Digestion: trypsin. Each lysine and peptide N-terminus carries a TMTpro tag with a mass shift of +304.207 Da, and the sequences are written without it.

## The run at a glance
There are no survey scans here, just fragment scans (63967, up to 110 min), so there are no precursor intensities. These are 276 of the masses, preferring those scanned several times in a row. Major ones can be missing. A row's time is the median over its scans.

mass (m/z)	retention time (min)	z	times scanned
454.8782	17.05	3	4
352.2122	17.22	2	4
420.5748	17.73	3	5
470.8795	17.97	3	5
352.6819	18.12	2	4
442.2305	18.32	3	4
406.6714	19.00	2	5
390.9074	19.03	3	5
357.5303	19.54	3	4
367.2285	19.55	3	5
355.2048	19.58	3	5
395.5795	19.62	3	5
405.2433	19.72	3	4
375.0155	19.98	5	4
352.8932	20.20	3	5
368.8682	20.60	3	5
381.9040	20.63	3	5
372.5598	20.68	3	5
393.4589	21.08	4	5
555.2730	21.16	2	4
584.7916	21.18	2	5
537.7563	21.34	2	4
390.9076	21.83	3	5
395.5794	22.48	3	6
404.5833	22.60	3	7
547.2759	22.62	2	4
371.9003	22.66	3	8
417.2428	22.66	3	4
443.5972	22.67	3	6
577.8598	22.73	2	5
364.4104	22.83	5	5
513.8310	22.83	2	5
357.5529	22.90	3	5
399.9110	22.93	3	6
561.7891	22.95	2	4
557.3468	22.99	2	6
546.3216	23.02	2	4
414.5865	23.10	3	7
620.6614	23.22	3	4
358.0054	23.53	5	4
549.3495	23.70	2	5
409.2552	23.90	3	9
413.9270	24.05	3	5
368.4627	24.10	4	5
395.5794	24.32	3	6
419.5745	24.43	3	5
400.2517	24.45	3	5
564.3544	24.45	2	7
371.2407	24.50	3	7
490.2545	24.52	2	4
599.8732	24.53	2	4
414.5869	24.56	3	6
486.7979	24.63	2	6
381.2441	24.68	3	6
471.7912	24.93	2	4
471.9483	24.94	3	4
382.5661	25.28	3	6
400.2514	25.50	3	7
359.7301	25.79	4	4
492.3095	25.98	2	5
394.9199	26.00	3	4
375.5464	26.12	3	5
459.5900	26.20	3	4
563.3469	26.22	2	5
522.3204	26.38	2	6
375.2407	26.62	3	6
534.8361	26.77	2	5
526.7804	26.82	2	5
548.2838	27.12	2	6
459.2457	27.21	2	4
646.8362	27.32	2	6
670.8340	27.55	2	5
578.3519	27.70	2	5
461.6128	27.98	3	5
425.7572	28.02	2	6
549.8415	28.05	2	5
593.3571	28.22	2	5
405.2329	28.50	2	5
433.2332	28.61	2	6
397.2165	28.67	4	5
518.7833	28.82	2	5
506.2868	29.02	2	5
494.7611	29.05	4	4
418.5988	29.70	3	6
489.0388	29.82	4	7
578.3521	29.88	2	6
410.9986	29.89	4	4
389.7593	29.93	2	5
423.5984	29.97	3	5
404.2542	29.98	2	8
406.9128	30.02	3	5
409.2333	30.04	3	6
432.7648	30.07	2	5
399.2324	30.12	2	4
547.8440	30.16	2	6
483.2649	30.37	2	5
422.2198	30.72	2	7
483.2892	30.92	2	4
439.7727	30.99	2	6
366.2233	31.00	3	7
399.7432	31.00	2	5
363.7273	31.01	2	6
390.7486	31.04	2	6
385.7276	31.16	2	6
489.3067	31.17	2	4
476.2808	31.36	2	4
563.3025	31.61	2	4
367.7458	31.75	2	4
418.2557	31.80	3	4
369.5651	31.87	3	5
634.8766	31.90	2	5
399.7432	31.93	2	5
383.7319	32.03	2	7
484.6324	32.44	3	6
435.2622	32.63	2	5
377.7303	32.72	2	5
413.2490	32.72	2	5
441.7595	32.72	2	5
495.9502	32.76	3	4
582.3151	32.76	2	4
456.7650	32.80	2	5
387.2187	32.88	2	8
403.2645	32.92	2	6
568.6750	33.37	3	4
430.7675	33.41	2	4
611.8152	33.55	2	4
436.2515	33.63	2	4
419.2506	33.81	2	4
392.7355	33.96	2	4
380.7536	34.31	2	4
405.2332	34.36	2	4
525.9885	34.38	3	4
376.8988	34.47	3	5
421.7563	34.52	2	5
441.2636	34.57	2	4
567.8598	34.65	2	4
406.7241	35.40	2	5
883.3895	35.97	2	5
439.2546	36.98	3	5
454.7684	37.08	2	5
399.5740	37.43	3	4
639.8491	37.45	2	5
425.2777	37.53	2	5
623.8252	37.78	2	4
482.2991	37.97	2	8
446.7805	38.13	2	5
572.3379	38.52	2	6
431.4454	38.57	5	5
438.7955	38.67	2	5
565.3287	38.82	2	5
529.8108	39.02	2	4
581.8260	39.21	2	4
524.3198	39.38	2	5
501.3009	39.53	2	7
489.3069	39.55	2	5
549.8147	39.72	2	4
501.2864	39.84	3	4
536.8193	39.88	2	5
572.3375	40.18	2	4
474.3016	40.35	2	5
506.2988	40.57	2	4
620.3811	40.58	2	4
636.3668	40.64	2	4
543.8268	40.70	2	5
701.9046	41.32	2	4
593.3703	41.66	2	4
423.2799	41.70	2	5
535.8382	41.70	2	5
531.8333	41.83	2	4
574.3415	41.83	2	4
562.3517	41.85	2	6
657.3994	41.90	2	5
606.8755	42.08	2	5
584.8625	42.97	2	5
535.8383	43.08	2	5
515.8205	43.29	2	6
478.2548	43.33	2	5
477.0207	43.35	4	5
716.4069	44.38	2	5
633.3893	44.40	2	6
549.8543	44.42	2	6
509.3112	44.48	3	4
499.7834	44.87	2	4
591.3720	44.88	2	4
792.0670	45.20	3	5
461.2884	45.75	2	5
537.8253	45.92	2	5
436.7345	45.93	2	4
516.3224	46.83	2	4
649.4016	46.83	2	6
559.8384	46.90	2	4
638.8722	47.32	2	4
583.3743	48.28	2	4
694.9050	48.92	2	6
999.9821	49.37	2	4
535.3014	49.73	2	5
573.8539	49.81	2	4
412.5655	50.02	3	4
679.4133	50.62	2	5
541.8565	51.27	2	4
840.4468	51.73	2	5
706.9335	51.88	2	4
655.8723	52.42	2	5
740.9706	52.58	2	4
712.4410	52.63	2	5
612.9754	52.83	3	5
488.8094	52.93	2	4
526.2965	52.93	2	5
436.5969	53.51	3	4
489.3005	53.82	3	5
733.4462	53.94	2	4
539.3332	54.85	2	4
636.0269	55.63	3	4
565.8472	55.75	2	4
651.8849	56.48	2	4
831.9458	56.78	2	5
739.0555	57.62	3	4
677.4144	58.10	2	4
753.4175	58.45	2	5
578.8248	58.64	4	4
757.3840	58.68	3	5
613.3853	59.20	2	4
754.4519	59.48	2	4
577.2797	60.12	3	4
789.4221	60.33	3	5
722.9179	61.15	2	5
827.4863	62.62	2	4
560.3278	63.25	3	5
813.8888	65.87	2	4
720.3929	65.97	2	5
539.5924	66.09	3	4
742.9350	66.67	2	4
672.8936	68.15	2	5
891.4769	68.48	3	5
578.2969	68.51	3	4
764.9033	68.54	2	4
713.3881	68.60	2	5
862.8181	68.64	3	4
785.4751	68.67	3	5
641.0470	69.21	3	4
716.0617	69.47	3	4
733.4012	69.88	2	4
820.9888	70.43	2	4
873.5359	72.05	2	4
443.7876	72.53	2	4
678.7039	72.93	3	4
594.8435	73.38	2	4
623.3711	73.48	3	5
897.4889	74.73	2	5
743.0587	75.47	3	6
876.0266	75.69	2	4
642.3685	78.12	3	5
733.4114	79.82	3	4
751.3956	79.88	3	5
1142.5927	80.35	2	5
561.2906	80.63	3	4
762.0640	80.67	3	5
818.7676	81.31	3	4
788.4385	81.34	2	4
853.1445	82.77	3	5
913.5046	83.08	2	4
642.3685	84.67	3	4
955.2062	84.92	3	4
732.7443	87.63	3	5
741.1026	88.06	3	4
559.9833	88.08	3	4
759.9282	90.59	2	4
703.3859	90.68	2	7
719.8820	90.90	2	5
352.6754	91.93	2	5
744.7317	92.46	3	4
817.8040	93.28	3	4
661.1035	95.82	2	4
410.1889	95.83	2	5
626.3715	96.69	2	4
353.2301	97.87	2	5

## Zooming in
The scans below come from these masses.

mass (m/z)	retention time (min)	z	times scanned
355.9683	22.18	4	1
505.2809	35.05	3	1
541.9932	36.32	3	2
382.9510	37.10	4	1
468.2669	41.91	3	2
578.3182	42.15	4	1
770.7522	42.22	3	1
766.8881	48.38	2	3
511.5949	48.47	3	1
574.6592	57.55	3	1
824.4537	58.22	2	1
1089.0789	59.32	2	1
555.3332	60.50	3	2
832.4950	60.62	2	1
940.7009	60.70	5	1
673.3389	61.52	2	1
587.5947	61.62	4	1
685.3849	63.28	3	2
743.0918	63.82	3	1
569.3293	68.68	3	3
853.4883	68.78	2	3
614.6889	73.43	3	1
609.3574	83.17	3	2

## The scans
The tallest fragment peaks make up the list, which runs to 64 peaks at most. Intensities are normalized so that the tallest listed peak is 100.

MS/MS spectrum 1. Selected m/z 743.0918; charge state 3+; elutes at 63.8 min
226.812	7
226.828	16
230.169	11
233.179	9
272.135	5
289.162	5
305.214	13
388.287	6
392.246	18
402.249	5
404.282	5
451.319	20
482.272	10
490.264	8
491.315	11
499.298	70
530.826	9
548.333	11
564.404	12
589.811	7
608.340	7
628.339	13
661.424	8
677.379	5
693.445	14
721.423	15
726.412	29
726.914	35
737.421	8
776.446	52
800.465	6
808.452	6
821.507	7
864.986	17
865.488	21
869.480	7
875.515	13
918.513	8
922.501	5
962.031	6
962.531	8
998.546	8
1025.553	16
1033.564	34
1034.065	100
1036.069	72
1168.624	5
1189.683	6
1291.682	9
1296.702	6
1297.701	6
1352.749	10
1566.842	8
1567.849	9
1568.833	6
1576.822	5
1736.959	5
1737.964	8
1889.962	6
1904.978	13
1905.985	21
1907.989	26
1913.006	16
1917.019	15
Fragment annotation: 289.162 is y2+ +NR, 402.249 is y3+ +L, 499.298 is y4+ +P, 628.339 is y5+ +E, 530.826 is y6++ +K, 1189.683 is y7+ +E, 1352.749 is y8+ +Y, 726.412 is y9++ +V, 1566.842 is y10+ +D, 1736.959 is y12+ +GL, 918.513 is y13++ +V, 392.246 is b1+ +S, 491.315 is b2+ +V, 548.333 is b3+ +G, 661.424 is b4+ +L, 776.446 is b5+ +D, 875.515 is b6+ +V, 800.465 is b9++ +YEK, 864.986 is b10++ +E, 272.135 is y2-NH3+, 482.272 is y4-NH3+, 737.421 is precursor-NH3+++, 305.214 is tag ion, 726.914 is y9++ isotope, 865.488 is b10++ isotope, 1567.849 is y10+ isotope, 1737.964 is y12+ isotope
Peptide matches:
#1 SVGLDVYEKEPLNR, 0.99

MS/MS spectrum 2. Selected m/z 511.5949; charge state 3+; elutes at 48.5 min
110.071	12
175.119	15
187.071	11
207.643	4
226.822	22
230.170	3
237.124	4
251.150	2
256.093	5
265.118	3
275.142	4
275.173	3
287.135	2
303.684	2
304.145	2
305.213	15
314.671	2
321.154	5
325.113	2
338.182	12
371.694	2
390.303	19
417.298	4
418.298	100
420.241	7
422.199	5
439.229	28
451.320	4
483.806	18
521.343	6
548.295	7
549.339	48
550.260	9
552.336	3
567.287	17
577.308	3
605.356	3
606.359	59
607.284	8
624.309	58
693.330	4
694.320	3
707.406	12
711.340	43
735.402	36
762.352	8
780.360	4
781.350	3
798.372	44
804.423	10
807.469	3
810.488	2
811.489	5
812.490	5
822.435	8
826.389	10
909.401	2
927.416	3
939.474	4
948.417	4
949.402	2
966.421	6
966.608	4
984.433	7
Fragment annotation: 175.119 is y1+ +R, 338.182 is y2+ +Y, 439.229 is y3+ +T, 567.287 is y4+ +Q, 624.309 is y5+ +G, 711.340 is y6+ +S, 798.372 is y7+ +S, 927.416 is y8+ +E, 984.433 is y9+ +G, 418.298 is b1+ +L, 549.339 is b2+ +M, 606.359 is b3+ +G, 735.402 is b4+ +E, 822.435 is b5+ +S, 321.154 is y2-NH3+, 422.199 is y3-NH3+, 550.260 is y4-NH3+, 275.142 is y4-H2O++, 607.284 is y5-NH3+, 304.145 is y5-NH3++, 693.330 is y6-H2O+, 694.320 is y6-NH3+, 780.360 is y7-H2O+, 781.350 is y7-NH3+, 909.401 is y8-H2O+, 966.421 is y9-H2O+, 804.423 is b5-H2O+, 390.303 is a1+, 521.343 is a2+, 707.406 is a4+, 187.071 is internal GE, 237.124 is internal TY-CO, 265.118 is internal TY, 287.135 is internal GQT, 305.213 is tag ion
Peptide matches:
#1 LMGESSGQTYR, 0.99

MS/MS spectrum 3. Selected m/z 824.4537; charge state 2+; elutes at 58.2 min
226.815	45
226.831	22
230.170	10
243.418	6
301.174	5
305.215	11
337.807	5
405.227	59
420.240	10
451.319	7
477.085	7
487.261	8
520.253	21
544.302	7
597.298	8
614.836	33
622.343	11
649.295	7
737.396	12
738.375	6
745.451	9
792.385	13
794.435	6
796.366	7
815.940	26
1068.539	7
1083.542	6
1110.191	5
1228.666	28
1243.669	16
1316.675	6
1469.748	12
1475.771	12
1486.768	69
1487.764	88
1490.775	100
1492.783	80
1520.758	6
Fragment annotation: 405.227 is y3+ +MVR, 520.253 is y4+ +D, 649.295 is y5+ +E, 796.366 is y6+ +F, 1228.666 is y7+ +K, 614.836 is y7++, 420.240 is b1+ +D, 1243.669 is b5+, 622.343 is b5++, 737.396 is b7++ +MV, 815.940 is precursor-NH3++, 305.215 is tag ion
Peptide matches:
#1 DKFEDMVR, 0.99

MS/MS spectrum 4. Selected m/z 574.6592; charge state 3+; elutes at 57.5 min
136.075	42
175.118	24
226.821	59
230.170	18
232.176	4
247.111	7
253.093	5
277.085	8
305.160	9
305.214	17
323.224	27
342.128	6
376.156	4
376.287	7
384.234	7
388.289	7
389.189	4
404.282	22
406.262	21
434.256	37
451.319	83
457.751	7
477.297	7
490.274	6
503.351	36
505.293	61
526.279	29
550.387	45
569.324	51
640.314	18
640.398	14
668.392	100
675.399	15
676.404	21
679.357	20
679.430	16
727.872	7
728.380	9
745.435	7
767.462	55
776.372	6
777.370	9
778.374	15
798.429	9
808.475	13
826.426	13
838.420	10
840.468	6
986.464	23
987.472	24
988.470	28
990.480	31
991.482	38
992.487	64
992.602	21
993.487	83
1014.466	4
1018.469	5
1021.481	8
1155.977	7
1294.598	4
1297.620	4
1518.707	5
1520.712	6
Fragment annotation: 451.319 is y1+ +K, 550.387 is y2+ +V, 679.430 is y3+ +E, 808.475 is y4+ +E, 406.262 is b1+ +T, 569.324 is b2+ +Y, 668.392 is b3+ +V, 767.462 is b4+ +V, 640.398 is a3+, 376.156 is internal VM(+15.99)E, 136.075 is immonium Y, 305.214 is tag ion
Peptide matches:
#1 TYVVM(+15.99)EEVK, 0.99

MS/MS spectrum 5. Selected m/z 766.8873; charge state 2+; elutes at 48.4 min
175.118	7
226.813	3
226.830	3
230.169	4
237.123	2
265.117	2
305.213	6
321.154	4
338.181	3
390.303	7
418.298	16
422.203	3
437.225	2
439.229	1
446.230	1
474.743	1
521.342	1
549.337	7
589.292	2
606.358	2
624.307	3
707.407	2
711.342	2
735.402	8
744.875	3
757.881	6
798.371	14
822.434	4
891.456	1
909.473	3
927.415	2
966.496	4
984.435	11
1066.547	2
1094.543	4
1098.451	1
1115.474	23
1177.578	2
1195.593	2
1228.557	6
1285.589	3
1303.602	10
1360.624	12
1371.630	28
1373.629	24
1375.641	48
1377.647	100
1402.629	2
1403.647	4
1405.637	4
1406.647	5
Same neutral mass as scan 2, in a different charge state and at about the same time. Shared peaks include that scan's y1+, y2+, y3+, y5+, y6+, y7+, y8+ and y9+.
Fragment annotation: 175.118 is y1+ +R, 338.181 is y2+ +Y, 439.229 is y3+ +T, 624.307 is y5+ +GQ, 711.342 is y6+ +S, 798.371 is y7+ +S, 927.415 is y8+ +E, 984.435 is y9+ +G, 1115.474 is y10+ +M, 418.298 is b1+ +L, 549.337 is b2+ +M, 606.358 is b3+ +G, 735.402 is b4+ +E, 822.434 is b5+ +S, 909.473 is b6+ +S, 1094.543 is b8+ +GQ, 1195.593 is b9+ +T, 321.154 is y2-NH3+, 422.203 is y3-NH3+, 1098.451 is y10-NH3+, 891.456 is b6-H2O+, 1177.578 is b9-H2O+, 390.303 is a1+, 521.342 is a2+, 707.407 is a4+, 1066.547 is a8+, 757.881 is precursor-H2O++, 305.213 is tag ion
Peptide matches:
#1 LMGESSGQTYR, 0.99

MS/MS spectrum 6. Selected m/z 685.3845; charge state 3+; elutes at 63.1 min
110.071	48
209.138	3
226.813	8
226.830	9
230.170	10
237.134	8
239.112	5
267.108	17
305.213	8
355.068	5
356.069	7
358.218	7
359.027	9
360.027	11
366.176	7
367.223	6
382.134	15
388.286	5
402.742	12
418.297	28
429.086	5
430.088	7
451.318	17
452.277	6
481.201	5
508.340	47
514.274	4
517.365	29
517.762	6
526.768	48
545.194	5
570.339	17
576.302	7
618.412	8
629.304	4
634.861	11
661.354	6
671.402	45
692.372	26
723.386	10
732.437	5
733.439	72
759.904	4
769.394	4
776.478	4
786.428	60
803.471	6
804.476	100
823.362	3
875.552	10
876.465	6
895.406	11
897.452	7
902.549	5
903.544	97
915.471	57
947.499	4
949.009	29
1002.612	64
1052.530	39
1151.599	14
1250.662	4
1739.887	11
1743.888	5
Fragment annotation: 451.318 is y1+ +K, 508.340 is y2+ +G, 671.402 is y3+ +Y, 786.428 is y4+ +D, 915.471 is y5+ +E, 1052.530 is y6+ +H, 526.768 is y6++, 1151.599 is y7+ +V, 576.302 is y7++, 1250.662 is y8+ +V, 661.354 is y9++ +A, 769.394 is y11++ +TD, 418.297 is b1+ +L, 517.365 is b2+ +V, 618.412 is b3+ +T, 733.439 is b4+ +D, 804.476 is b5+ +A, 903.544 is b6+ +V, 1002.612 is b7+ +V, 570.339 is b8++ +H, 634.861 is b9++ +E, 692.372 is b10++ +D, 897.452 is y5-H2O+, 517.762 is y6-H2O++, 776.478 is a5+, 875.552 is a6+, 209.138 is internal VH-CO, 237.134 is internal VH, 239.112 is internal HE-CO, 267.108 is internal HE, 366.176 is internal VHE, 382.134 is internal HED, 481.201 is internal VHED, 545.194 is internal HEDY, 110.071 is immonium H, 305.213 is tag ion
Peptide matches:
#1 LVTDAVVHEDYGK, 0.99

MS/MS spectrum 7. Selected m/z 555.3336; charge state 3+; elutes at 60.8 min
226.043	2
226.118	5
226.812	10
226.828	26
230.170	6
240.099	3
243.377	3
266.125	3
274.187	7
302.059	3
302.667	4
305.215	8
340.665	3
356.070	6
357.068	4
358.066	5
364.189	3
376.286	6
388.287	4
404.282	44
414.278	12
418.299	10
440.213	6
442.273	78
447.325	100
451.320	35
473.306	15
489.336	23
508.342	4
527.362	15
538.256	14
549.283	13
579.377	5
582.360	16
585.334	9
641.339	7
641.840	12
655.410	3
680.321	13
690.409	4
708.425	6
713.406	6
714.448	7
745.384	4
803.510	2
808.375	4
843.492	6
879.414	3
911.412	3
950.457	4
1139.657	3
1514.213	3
Fragment annotation: 451.320 is y1+ +K, 579.377 is y2+ +Q, 708.425 is y3+ +E, 418.299 is b1+ +L, 489.336 is b2+ +A, 714.448 is b4+ +PQ, 843.492 is b5+ +E, 690.409 is y3-H2O+, 305.215 is tag ion
Peptide matches:
#1 LAPQELEQK, 0.99

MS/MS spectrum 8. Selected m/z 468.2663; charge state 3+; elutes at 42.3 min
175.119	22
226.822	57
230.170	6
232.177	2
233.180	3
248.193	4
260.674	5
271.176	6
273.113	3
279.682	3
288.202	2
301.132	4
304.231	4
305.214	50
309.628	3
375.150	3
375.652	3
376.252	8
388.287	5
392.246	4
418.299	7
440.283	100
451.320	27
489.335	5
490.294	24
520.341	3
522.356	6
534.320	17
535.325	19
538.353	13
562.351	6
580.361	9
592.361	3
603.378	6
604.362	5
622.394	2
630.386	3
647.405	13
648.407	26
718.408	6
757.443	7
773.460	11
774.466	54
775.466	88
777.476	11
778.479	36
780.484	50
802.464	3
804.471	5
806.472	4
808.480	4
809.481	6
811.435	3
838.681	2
Fragment annotation: 451.320 is y1+ +K, 538.353 is y2+ +S, 376.252 is b1+ +A, 490.294 is b2+ +N, 603.378 is b3+ +L, 718.408 is b4+ +D, 520.341 is y2-H2O+, 260.674 is y2-H2O++, 305.214 is tag ion
Peptide matches:
#1 ANLDM(+15.99)SK, 0.90

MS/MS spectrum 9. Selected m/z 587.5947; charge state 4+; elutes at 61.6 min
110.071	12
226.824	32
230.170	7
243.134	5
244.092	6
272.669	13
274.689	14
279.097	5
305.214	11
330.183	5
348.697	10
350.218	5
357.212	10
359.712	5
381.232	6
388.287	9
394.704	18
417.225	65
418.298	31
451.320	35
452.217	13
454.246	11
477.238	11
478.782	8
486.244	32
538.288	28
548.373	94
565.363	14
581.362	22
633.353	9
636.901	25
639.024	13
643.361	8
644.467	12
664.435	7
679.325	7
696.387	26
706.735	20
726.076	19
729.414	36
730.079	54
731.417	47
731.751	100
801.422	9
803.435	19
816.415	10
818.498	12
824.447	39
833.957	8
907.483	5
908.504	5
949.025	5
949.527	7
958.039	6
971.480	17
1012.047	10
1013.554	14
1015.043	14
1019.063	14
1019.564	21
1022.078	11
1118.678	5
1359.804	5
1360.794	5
Fragment annotation: 451.320 is y1+ +K, 565.363 is y2+ +N, 664.435 is y3+ +V, 636.901 is y8++, 908.504 is y13++, 359.712 is b4++, 417.225 is b5++ +D, 538.288 is b7++ +IE, 643.361 is b9++ +PL, 949.025 is b14++, 816.415 is b5-NH3+, 833.957 is b12-NH3++, 305.214 is tag ion, 949.527 is b14++ isotope
Peptide matches:
#1 ARGEDIEPLRLEVNK, 0.99

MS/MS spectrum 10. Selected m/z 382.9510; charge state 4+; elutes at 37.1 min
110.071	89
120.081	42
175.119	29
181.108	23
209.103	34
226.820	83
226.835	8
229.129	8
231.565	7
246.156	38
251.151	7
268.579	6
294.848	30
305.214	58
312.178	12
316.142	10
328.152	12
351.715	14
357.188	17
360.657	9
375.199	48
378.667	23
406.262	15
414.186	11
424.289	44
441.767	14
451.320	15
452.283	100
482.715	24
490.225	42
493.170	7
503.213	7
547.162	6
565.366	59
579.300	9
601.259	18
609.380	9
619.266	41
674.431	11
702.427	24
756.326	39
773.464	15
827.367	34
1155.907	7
Fragment annotation: 175.119 is y1+ +R, 246.156 is y2+ +A, 375.199 is y3+ +E, 490.225 is y4+ +D, 619.266 is y5+ +E, 756.326 is y6+ +H, 378.667 is y6++, 827.367 is y7+ +A, 414.186 is y7++, 482.715 is y8++ +H, 452.283 is b1+ +F, 565.366 is b2+ +L, 702.427 is b3+ +H, 351.715 is b3++, 773.464 is b4+ +A, 229.129 is y2-NH3+, 357.188 is y3-H2O+, 601.259 is y5-H2O+, 424.289 is a1+, 674.431 is a3+, 181.108 is internal HA-CO, 209.103 is internal HA, 251.151 is internal LH, 110.071 is immonium H, 120.081 is immonium F, 305.214 is tag ion
Peptide matches:
#1 FLHAHEDEAR, 0.99

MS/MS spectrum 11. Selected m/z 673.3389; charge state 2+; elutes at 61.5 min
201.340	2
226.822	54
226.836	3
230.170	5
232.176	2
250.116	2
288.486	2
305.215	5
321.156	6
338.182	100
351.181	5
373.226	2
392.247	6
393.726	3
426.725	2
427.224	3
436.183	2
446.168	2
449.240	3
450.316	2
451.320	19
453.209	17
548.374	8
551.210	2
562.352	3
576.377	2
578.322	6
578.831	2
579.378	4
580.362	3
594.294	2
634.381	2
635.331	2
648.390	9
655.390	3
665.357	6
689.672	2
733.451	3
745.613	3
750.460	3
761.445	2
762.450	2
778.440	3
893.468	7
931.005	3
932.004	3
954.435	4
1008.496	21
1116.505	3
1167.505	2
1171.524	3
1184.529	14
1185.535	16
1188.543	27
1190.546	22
Fragment annotation: 338.182 is y2+ +YR, 453.209 is y3+ +D, 954.435 is y7+, 392.247 is b1+ +S, 578.322 is b2+ +W, 665.357 is b3+ +S, 778.440 is b4+ +I, 893.468 is b5+ +D, 1008.496 is b6+ +D, 321.156 is y2-NH3+, 436.183 is y3-NH3+, 551.210 is y4-NH3+, 305.215 is tag ion
Peptide matches:
#1 SWSIDDYR, 0.99

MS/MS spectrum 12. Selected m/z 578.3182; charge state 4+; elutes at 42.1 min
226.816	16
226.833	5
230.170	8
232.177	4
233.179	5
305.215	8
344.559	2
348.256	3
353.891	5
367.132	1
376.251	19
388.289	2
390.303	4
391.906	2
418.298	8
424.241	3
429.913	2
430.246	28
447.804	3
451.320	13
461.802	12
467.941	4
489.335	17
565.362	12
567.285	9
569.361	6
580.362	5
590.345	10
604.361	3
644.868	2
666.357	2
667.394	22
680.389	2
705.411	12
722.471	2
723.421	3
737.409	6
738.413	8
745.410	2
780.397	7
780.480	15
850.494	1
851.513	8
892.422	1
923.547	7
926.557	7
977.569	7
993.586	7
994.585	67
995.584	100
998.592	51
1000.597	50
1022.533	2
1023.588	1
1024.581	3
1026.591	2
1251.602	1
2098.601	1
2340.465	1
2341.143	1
Fragment annotation: 567.285 is y5+, 666.357 is y6+ +V, 780.397 is y7+ +N, 1022.533 is y9+ +LE, 1251.602 is y11+ +ND, 376.251 is b1+ +A, 461.802 is b4++ +GGK, 353.891 is b5+++ +H, 391.906 is b6+++ +N, 644.868 is b7++ +D, 430.246 is b7+++, 467.941 is b8+++ +L, 892.422 is y8-NH3+, 348.256 is a1+, 305.215 is tag ion
Peptide matches:
#1 AGGKHNDLENVGYTAR, 0.99

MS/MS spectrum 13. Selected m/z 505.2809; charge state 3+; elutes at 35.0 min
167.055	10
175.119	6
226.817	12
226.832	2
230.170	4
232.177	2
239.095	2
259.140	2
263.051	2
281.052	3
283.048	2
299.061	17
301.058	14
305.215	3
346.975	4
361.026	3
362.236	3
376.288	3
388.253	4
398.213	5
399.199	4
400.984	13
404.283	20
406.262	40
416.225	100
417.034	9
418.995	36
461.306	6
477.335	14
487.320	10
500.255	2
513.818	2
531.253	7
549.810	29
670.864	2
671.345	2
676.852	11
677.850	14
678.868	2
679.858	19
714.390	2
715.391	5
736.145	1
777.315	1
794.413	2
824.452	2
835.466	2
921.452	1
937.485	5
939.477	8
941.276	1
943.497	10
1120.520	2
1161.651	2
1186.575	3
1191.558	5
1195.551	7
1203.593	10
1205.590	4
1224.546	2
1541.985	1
Fragment annotation: 175.119 is y1+ +R, 416.225 is y4+ +PSG, 531.253 is y5+ +D, 777.315 is y7+ +MD, 549.810 is b4++, 398.213 is y4-H2O+, 399.199 is y4-NH3+, 305.215 is tag ion
Peptide matches:
#1 KMDDPSGR, 0.75
#2 another sequence or form, 0.25

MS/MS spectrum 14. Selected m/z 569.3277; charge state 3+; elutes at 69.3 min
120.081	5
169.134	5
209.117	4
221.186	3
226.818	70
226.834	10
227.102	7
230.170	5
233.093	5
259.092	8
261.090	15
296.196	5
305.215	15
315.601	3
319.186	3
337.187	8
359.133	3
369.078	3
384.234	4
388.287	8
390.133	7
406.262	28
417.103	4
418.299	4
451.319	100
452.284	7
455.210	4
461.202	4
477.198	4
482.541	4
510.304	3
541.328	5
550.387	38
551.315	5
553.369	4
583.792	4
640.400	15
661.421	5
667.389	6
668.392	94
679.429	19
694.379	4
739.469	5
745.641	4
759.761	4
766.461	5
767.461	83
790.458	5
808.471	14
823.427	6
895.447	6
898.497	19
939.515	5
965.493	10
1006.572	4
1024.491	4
Against scan 4, this peptide measures about 15.99 Da lighter. Shared peaks include scan 4's b1+, b3+, b4+, y1+, y2+, y3+ and y4+.
Fragment annotation: 451.319 is y1+ +K, 550.387 is y2+ +V, 679.429 is y3+ +E, 808.471 is y4+ +E, 939.515 is y5+ +M, 406.262 is b1+ +T, 668.392 is b3+ +YV, 767.461 is b4+ +V, 898.497 is b5+ +M, 661.421 is y3-H2O+, 790.458 is y4-H2O+, 551.315 is b2-H2O+, 541.328 is a2+, 640.400 is a3+, 739.469 is a4+, 233.093 is internal ME-CO, 259.092 is internal EE, 261.090 is internal ME, 390.133 is internal MEE, 305.215 is tag ion
Peptide matches:
#1 TYVVMEEVK, 0.99

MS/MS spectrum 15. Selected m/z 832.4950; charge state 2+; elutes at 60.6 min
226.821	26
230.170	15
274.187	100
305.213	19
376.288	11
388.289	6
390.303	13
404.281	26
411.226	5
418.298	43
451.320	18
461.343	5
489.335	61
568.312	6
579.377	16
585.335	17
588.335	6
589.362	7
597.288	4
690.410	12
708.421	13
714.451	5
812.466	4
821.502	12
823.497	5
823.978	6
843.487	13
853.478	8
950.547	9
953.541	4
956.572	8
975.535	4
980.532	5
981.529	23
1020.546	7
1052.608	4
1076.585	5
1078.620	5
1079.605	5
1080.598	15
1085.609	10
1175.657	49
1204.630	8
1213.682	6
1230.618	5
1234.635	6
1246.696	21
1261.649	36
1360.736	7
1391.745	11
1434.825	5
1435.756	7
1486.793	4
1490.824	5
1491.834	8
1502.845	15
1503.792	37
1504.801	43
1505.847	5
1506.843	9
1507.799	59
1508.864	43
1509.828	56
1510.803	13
Same neutral mass as scan 7, at another charge and at about the same time. Shared peaks include scan 7's b1+, b2+, b4+, b5+, y1+, y2+ and y3+.
Fragment annotation: 451.320 is y1+ +K, 579.377 is y2+ +Q, 708.421 is y3+ +E, 821.502 is y4+ +L, 950.547 is y5+ +E, 1175.657 is y7+ +PQ, 588.335 is y7++, 1246.696 is y8+ +A, 418.298 is b1+ +L, 489.335 is b2+ +A, 714.451 is b4+ +PQ, 843.487 is b5+ +E, 956.572 is b6+ +L, 1085.609 is b7+ +E, 1213.682 is b8+ +Q, 690.410 is y3-H2O+, 390.303 is a1+, 461.343 is a2+, 823.497 is precursor-H2O++, 823.978 is precursor-NH3++, 597.288 is internal PQELE, 305.213 is tag ion
Peptide matches:
#1 LAPQELEQK, 0.99

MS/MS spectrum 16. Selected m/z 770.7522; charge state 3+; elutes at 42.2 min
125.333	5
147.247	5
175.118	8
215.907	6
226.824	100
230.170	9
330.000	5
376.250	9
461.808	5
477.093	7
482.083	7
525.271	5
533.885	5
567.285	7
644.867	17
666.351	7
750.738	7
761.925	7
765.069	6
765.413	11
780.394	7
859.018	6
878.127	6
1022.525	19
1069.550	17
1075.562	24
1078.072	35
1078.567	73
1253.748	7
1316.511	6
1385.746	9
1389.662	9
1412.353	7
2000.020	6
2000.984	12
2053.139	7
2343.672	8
Same neutral mass as scan 12, in a different charge state and at about the same time. The peaks in common include scan 12's b1+, b4++, b7++, y5+, y6+, y7+ and y9+.
Fragment annotation: 175.118 is y1+ +R, 567.285 is y5+, 666.351 is y6+ +V, 780.394 is y7+ +N, 1022.525 is y9+ +LE, 376.250 is b1+ +A, 461.808 is b4++ +GGK, 644.867 is b7++ +HND, 765.069 is precursor-NH3+++
Peptide matches:
#1 AGGKHNDLENVGYTAR, 0.90

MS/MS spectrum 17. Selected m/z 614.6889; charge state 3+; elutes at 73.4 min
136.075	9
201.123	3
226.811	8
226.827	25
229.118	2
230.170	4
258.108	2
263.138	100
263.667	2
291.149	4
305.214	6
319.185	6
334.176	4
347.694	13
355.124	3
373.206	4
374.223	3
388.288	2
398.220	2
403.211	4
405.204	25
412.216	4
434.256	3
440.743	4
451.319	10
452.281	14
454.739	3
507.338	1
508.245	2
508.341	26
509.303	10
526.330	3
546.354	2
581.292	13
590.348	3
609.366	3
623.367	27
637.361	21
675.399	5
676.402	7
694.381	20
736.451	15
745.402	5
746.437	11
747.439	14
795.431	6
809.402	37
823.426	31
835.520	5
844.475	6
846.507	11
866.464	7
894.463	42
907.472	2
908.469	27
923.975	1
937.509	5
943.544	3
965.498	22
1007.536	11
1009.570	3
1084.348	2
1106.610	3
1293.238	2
Fragment annotation: 451.319 is y1+ +K, 508.341 is y2+ +G, 623.367 is y3+ +D, 736.451 is y4+ +I, 835.520 is y5+ +V, 434.256 is b1+ +E, 581.292 is b2+ +M(+15.99), 694.381 is b3+ +L, 809.402 is b4+ +D, 908.469 is b5+ +V, 1007.536 is b6+ +V, 1106.610 is b7+ +V, 745.402 is b4-CH4SO+, 844.475 is b5-CH4SO+, 943.544 is b6-CH4SO+, 305.214 is tag ion
Peptide matches:
#1 EM(+15.99)LDVVVIDGK, 0.99

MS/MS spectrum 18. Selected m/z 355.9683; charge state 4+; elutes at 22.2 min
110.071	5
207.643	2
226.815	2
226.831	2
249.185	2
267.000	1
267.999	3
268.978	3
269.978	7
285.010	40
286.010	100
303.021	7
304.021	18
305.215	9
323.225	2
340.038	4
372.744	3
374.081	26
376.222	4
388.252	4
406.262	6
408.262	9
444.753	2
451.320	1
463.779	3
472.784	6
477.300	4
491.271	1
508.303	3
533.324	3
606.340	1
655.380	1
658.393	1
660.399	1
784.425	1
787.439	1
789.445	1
Fragment annotation: 451.320 is y1+ +K, 372.744 is y3++ +HR, 408.262 is y4++ +A, 472.784 is y5++ +E, 508.303 is y6++ +A, 406.262 is b1+ +T, 477.300 is b2+ +A, 606.340 is b3+ +E, 463.779 is y5-H2O++, 110.071 is immonium H, 305.215 is tag ion
Peptide matches:
#1 TAEAHRK, 0.90

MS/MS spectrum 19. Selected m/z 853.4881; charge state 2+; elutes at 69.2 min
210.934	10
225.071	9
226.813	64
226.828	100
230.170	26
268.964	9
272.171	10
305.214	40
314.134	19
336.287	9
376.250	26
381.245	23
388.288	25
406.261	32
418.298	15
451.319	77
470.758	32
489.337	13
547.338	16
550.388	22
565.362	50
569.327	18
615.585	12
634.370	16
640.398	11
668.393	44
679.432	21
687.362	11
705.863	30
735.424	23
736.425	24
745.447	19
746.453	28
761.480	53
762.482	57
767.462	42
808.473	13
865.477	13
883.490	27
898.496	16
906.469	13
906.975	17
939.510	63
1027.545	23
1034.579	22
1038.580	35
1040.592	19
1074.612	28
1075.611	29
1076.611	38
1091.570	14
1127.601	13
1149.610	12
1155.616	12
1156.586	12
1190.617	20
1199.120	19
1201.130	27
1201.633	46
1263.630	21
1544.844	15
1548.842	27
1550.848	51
Same neutral mass as scan 14, in a different charge state and at about the same time. Recurring here: scan 14's b3+, b4+, b5+, y1+, y2+, y3+, y4+ and y5+.
Fragment annotation: 451.319 is y1+ +K, 550.388 is y2+ +V, 679.432 is y3+ +E, 808.473 is y4+ +E, 939.510 is y5+ +M, 1038.580 is y6+ +V, 406.261 is b1+ +T, 569.327 is b2+ +Y, 668.393 is b3+ +V, 767.462 is b4+ +V, 898.496 is b5+ +M, 1027.545 is b6+ +E, 1156.586 is b7+ +E, 640.398 is a3+, 305.214 is tag ion
Peptide matches:
#1 TYVVMEEVK, 0.99
Likely also present: LESTFGVDANAAPSEPVNK, 3+, precursor 852.13. Ions: 547.338 is b2+, 565.362 is y2+, 634.370 is b3+, 735.424 is b4+, 761.480 is y4+, 1074.612 is y7+

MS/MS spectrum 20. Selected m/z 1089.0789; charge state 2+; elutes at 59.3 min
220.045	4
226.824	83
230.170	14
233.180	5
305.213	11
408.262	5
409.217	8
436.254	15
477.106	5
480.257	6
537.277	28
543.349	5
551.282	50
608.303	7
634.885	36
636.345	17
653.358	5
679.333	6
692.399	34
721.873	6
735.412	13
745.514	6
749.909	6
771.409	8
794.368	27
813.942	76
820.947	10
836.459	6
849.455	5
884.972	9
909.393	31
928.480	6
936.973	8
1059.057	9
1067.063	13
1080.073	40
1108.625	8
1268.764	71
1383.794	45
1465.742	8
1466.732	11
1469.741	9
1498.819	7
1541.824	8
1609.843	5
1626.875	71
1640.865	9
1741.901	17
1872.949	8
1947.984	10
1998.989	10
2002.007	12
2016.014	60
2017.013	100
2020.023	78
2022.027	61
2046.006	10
Fragment annotation: 409.217 is y3+ +SFR, 480.257 is y4+ +A, 537.277 is y5+ +G, 636.345 is y6+ +V, 735.412 is y7+ +V, 836.459 is y8+ +T, 1268.764 is y9+ +K, 634.885 is y9++, 1383.794 is y10+ +D, 692.399 is y10++, 1498.819 is y11+ +D, 749.909 is y11++, 1626.875 is y13+ +GA, 813.942 is y13++, 1741.901 is y14+ +D, 436.254 is b1+ +M, 551.282 is b2+ +D, 608.303 is b3+ +G, 679.333 is b4+ +A, 794.368 is b5+ +D, 909.393 is b6+ +D, 721.873 is b8++ +KT, 1541.824 is b9+ +V, 771.409 is b9++, 1640.865 is b10+ +V, 820.947 is b10++, 849.455 is b11++ +G, 884.972 is b12++ +A, 928.480 is b13++ +S, 1609.843 is y13-NH3+, 408.262 is a1+, 1080.073 is precursor-H2O++, 305.213 is tag ion
Peptide matches:
#1 MDGADDKTVVGASFR, 0.99

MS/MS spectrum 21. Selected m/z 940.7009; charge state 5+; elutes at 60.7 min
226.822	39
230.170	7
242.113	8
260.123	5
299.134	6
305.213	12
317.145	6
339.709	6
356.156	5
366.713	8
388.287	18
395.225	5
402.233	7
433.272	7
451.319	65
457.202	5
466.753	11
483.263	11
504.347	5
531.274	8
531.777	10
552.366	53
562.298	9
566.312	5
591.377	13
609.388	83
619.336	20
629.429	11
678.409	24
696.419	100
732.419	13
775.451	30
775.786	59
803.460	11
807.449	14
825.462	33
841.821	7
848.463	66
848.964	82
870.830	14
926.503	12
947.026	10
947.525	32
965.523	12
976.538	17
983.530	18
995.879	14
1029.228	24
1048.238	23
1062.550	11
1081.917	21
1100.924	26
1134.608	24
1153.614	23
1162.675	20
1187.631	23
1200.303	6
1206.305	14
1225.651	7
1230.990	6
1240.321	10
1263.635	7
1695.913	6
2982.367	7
Fragment annotation: 451.319 is y1+ +K, 552.366 is y2+ +T, 609.388 is y3+ +G, 696.419 is y4+ +S, 825.462 is y5+ +E, 926.503 is y6+ +T, 983.530 is y7+ +G, 433.272 is b1+ +Q, 619.336 is b3+ +AD, 732.419 is b4+ +L, 803.460 is b5+ +A, 1695.913 is b10+, 848.463 is b10++, 1162.675 is b13++ +PVK, 775.451 is b13+++, 591.377 is y3-H2O+, 678.409 is y4-H2O+, 339.709 is y4-H2O++, 807.449 is y5-H2O+, 965.523 is y7-H2O+, 483.263 is y7-H2O++, 562.298 is y9-H2O++, 242.113 is internal TGT-H2O, 260.123 is internal TGT, 317.145 is internal GTGT, 504.347 is internal AK, 629.429 is internal KPV, 305.213 is tag ion, 775.786 is b13+++ isotope, 848.964 is b10++ isotope
Peptide matches:
#1 QADLAEEMAKPVKPTSTESGTGTGTGTGTGTESGTK, 0.90

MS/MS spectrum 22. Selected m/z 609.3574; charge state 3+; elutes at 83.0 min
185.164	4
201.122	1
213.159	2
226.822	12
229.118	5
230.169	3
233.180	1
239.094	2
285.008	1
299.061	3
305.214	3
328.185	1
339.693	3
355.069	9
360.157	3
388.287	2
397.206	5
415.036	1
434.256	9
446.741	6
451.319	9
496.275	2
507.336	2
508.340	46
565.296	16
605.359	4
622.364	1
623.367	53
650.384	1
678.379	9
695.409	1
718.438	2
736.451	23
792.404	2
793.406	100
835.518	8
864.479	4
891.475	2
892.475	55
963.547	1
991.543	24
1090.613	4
Relative to scan 17, the neutral mass is about 15.99 Da lighter. Shared peaks include scan 17's b1+, y1+, y2+, y3+, y4+ and y5+. Moved by the same mass: scan 17's b2+ to 565.296, b3+ to 678.379, b4+ to 793.406, b5+ to 892.475, b6+ to 991.543.
Fragment annotation: 451.319 is y1+ +K, 508.340 is y2+ +G, 623.367 is y3+ +D, 736.451 is y4+ +I, 835.518 is y5+ +V, 434.256 is b1+ +E, 565.296 is b2+ +M, 678.379 is b3+ +L, 793.406 is b4+ +D, 892.475 is b5+ +V, 991.543 is b6+ +V, 1090.613 is b7+ +V, 605.359 is y3-H2O+, 718.438 is y4-H2O+, 650.384 is a3+, 864.479 is a5+, 963.547 is a6+, 185.164 is internal VI-CO, 201.122 is internal LD-CO, 213.159 is internal VI, 229.118 is internal LD, 328.185 is internal LDV, 360.157 is internal MLD, 305.214 is tag ion
Peptide matches:
#1 EMLDVVVIDGK, 0.99

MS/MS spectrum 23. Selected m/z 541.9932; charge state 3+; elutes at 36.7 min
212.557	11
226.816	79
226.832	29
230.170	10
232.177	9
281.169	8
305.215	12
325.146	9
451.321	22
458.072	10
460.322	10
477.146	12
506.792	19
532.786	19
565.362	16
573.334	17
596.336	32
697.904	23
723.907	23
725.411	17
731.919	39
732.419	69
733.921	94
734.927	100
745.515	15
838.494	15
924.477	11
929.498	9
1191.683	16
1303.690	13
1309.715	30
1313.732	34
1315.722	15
Fragment annotation: -
Peptide matches: no reliable match

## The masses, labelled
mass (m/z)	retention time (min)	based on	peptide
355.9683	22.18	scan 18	TAEAHRK
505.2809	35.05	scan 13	KMDDPSGR (uncertain)
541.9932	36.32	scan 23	no label
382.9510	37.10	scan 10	FLHAHEDEAR
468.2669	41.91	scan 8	ANLDM(+15.99)SK
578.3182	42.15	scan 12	AGGKHNDLENVGYTAR
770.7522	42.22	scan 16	AGGKHNDLENVGYTAR
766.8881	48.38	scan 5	LMGESSGQTYR
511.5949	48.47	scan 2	LMGESSGQTYR
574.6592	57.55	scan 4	TYVVM(+15.99)EEVK
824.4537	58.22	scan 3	DKFEDMVR
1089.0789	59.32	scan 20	MDGADDKTVVGASFR
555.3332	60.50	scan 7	LAPQELEQK
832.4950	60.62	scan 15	LAPQELEQK
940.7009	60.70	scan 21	QADLAEEMAKPVKPTSTESGTGTGTGTGTGTESGTK
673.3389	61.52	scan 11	SWSIDDYR
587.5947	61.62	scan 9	ARGEDIEPLRLEVNK
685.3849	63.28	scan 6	LVTDAVVHEDYGK
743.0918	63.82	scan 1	SVGLDVYEKEPLNR
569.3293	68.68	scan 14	TYVVMEEVK
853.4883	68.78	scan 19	TYVVMEEVK
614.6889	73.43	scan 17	EM(+15.99)LDVVVIDGK
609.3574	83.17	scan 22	EMLDVVVIDGK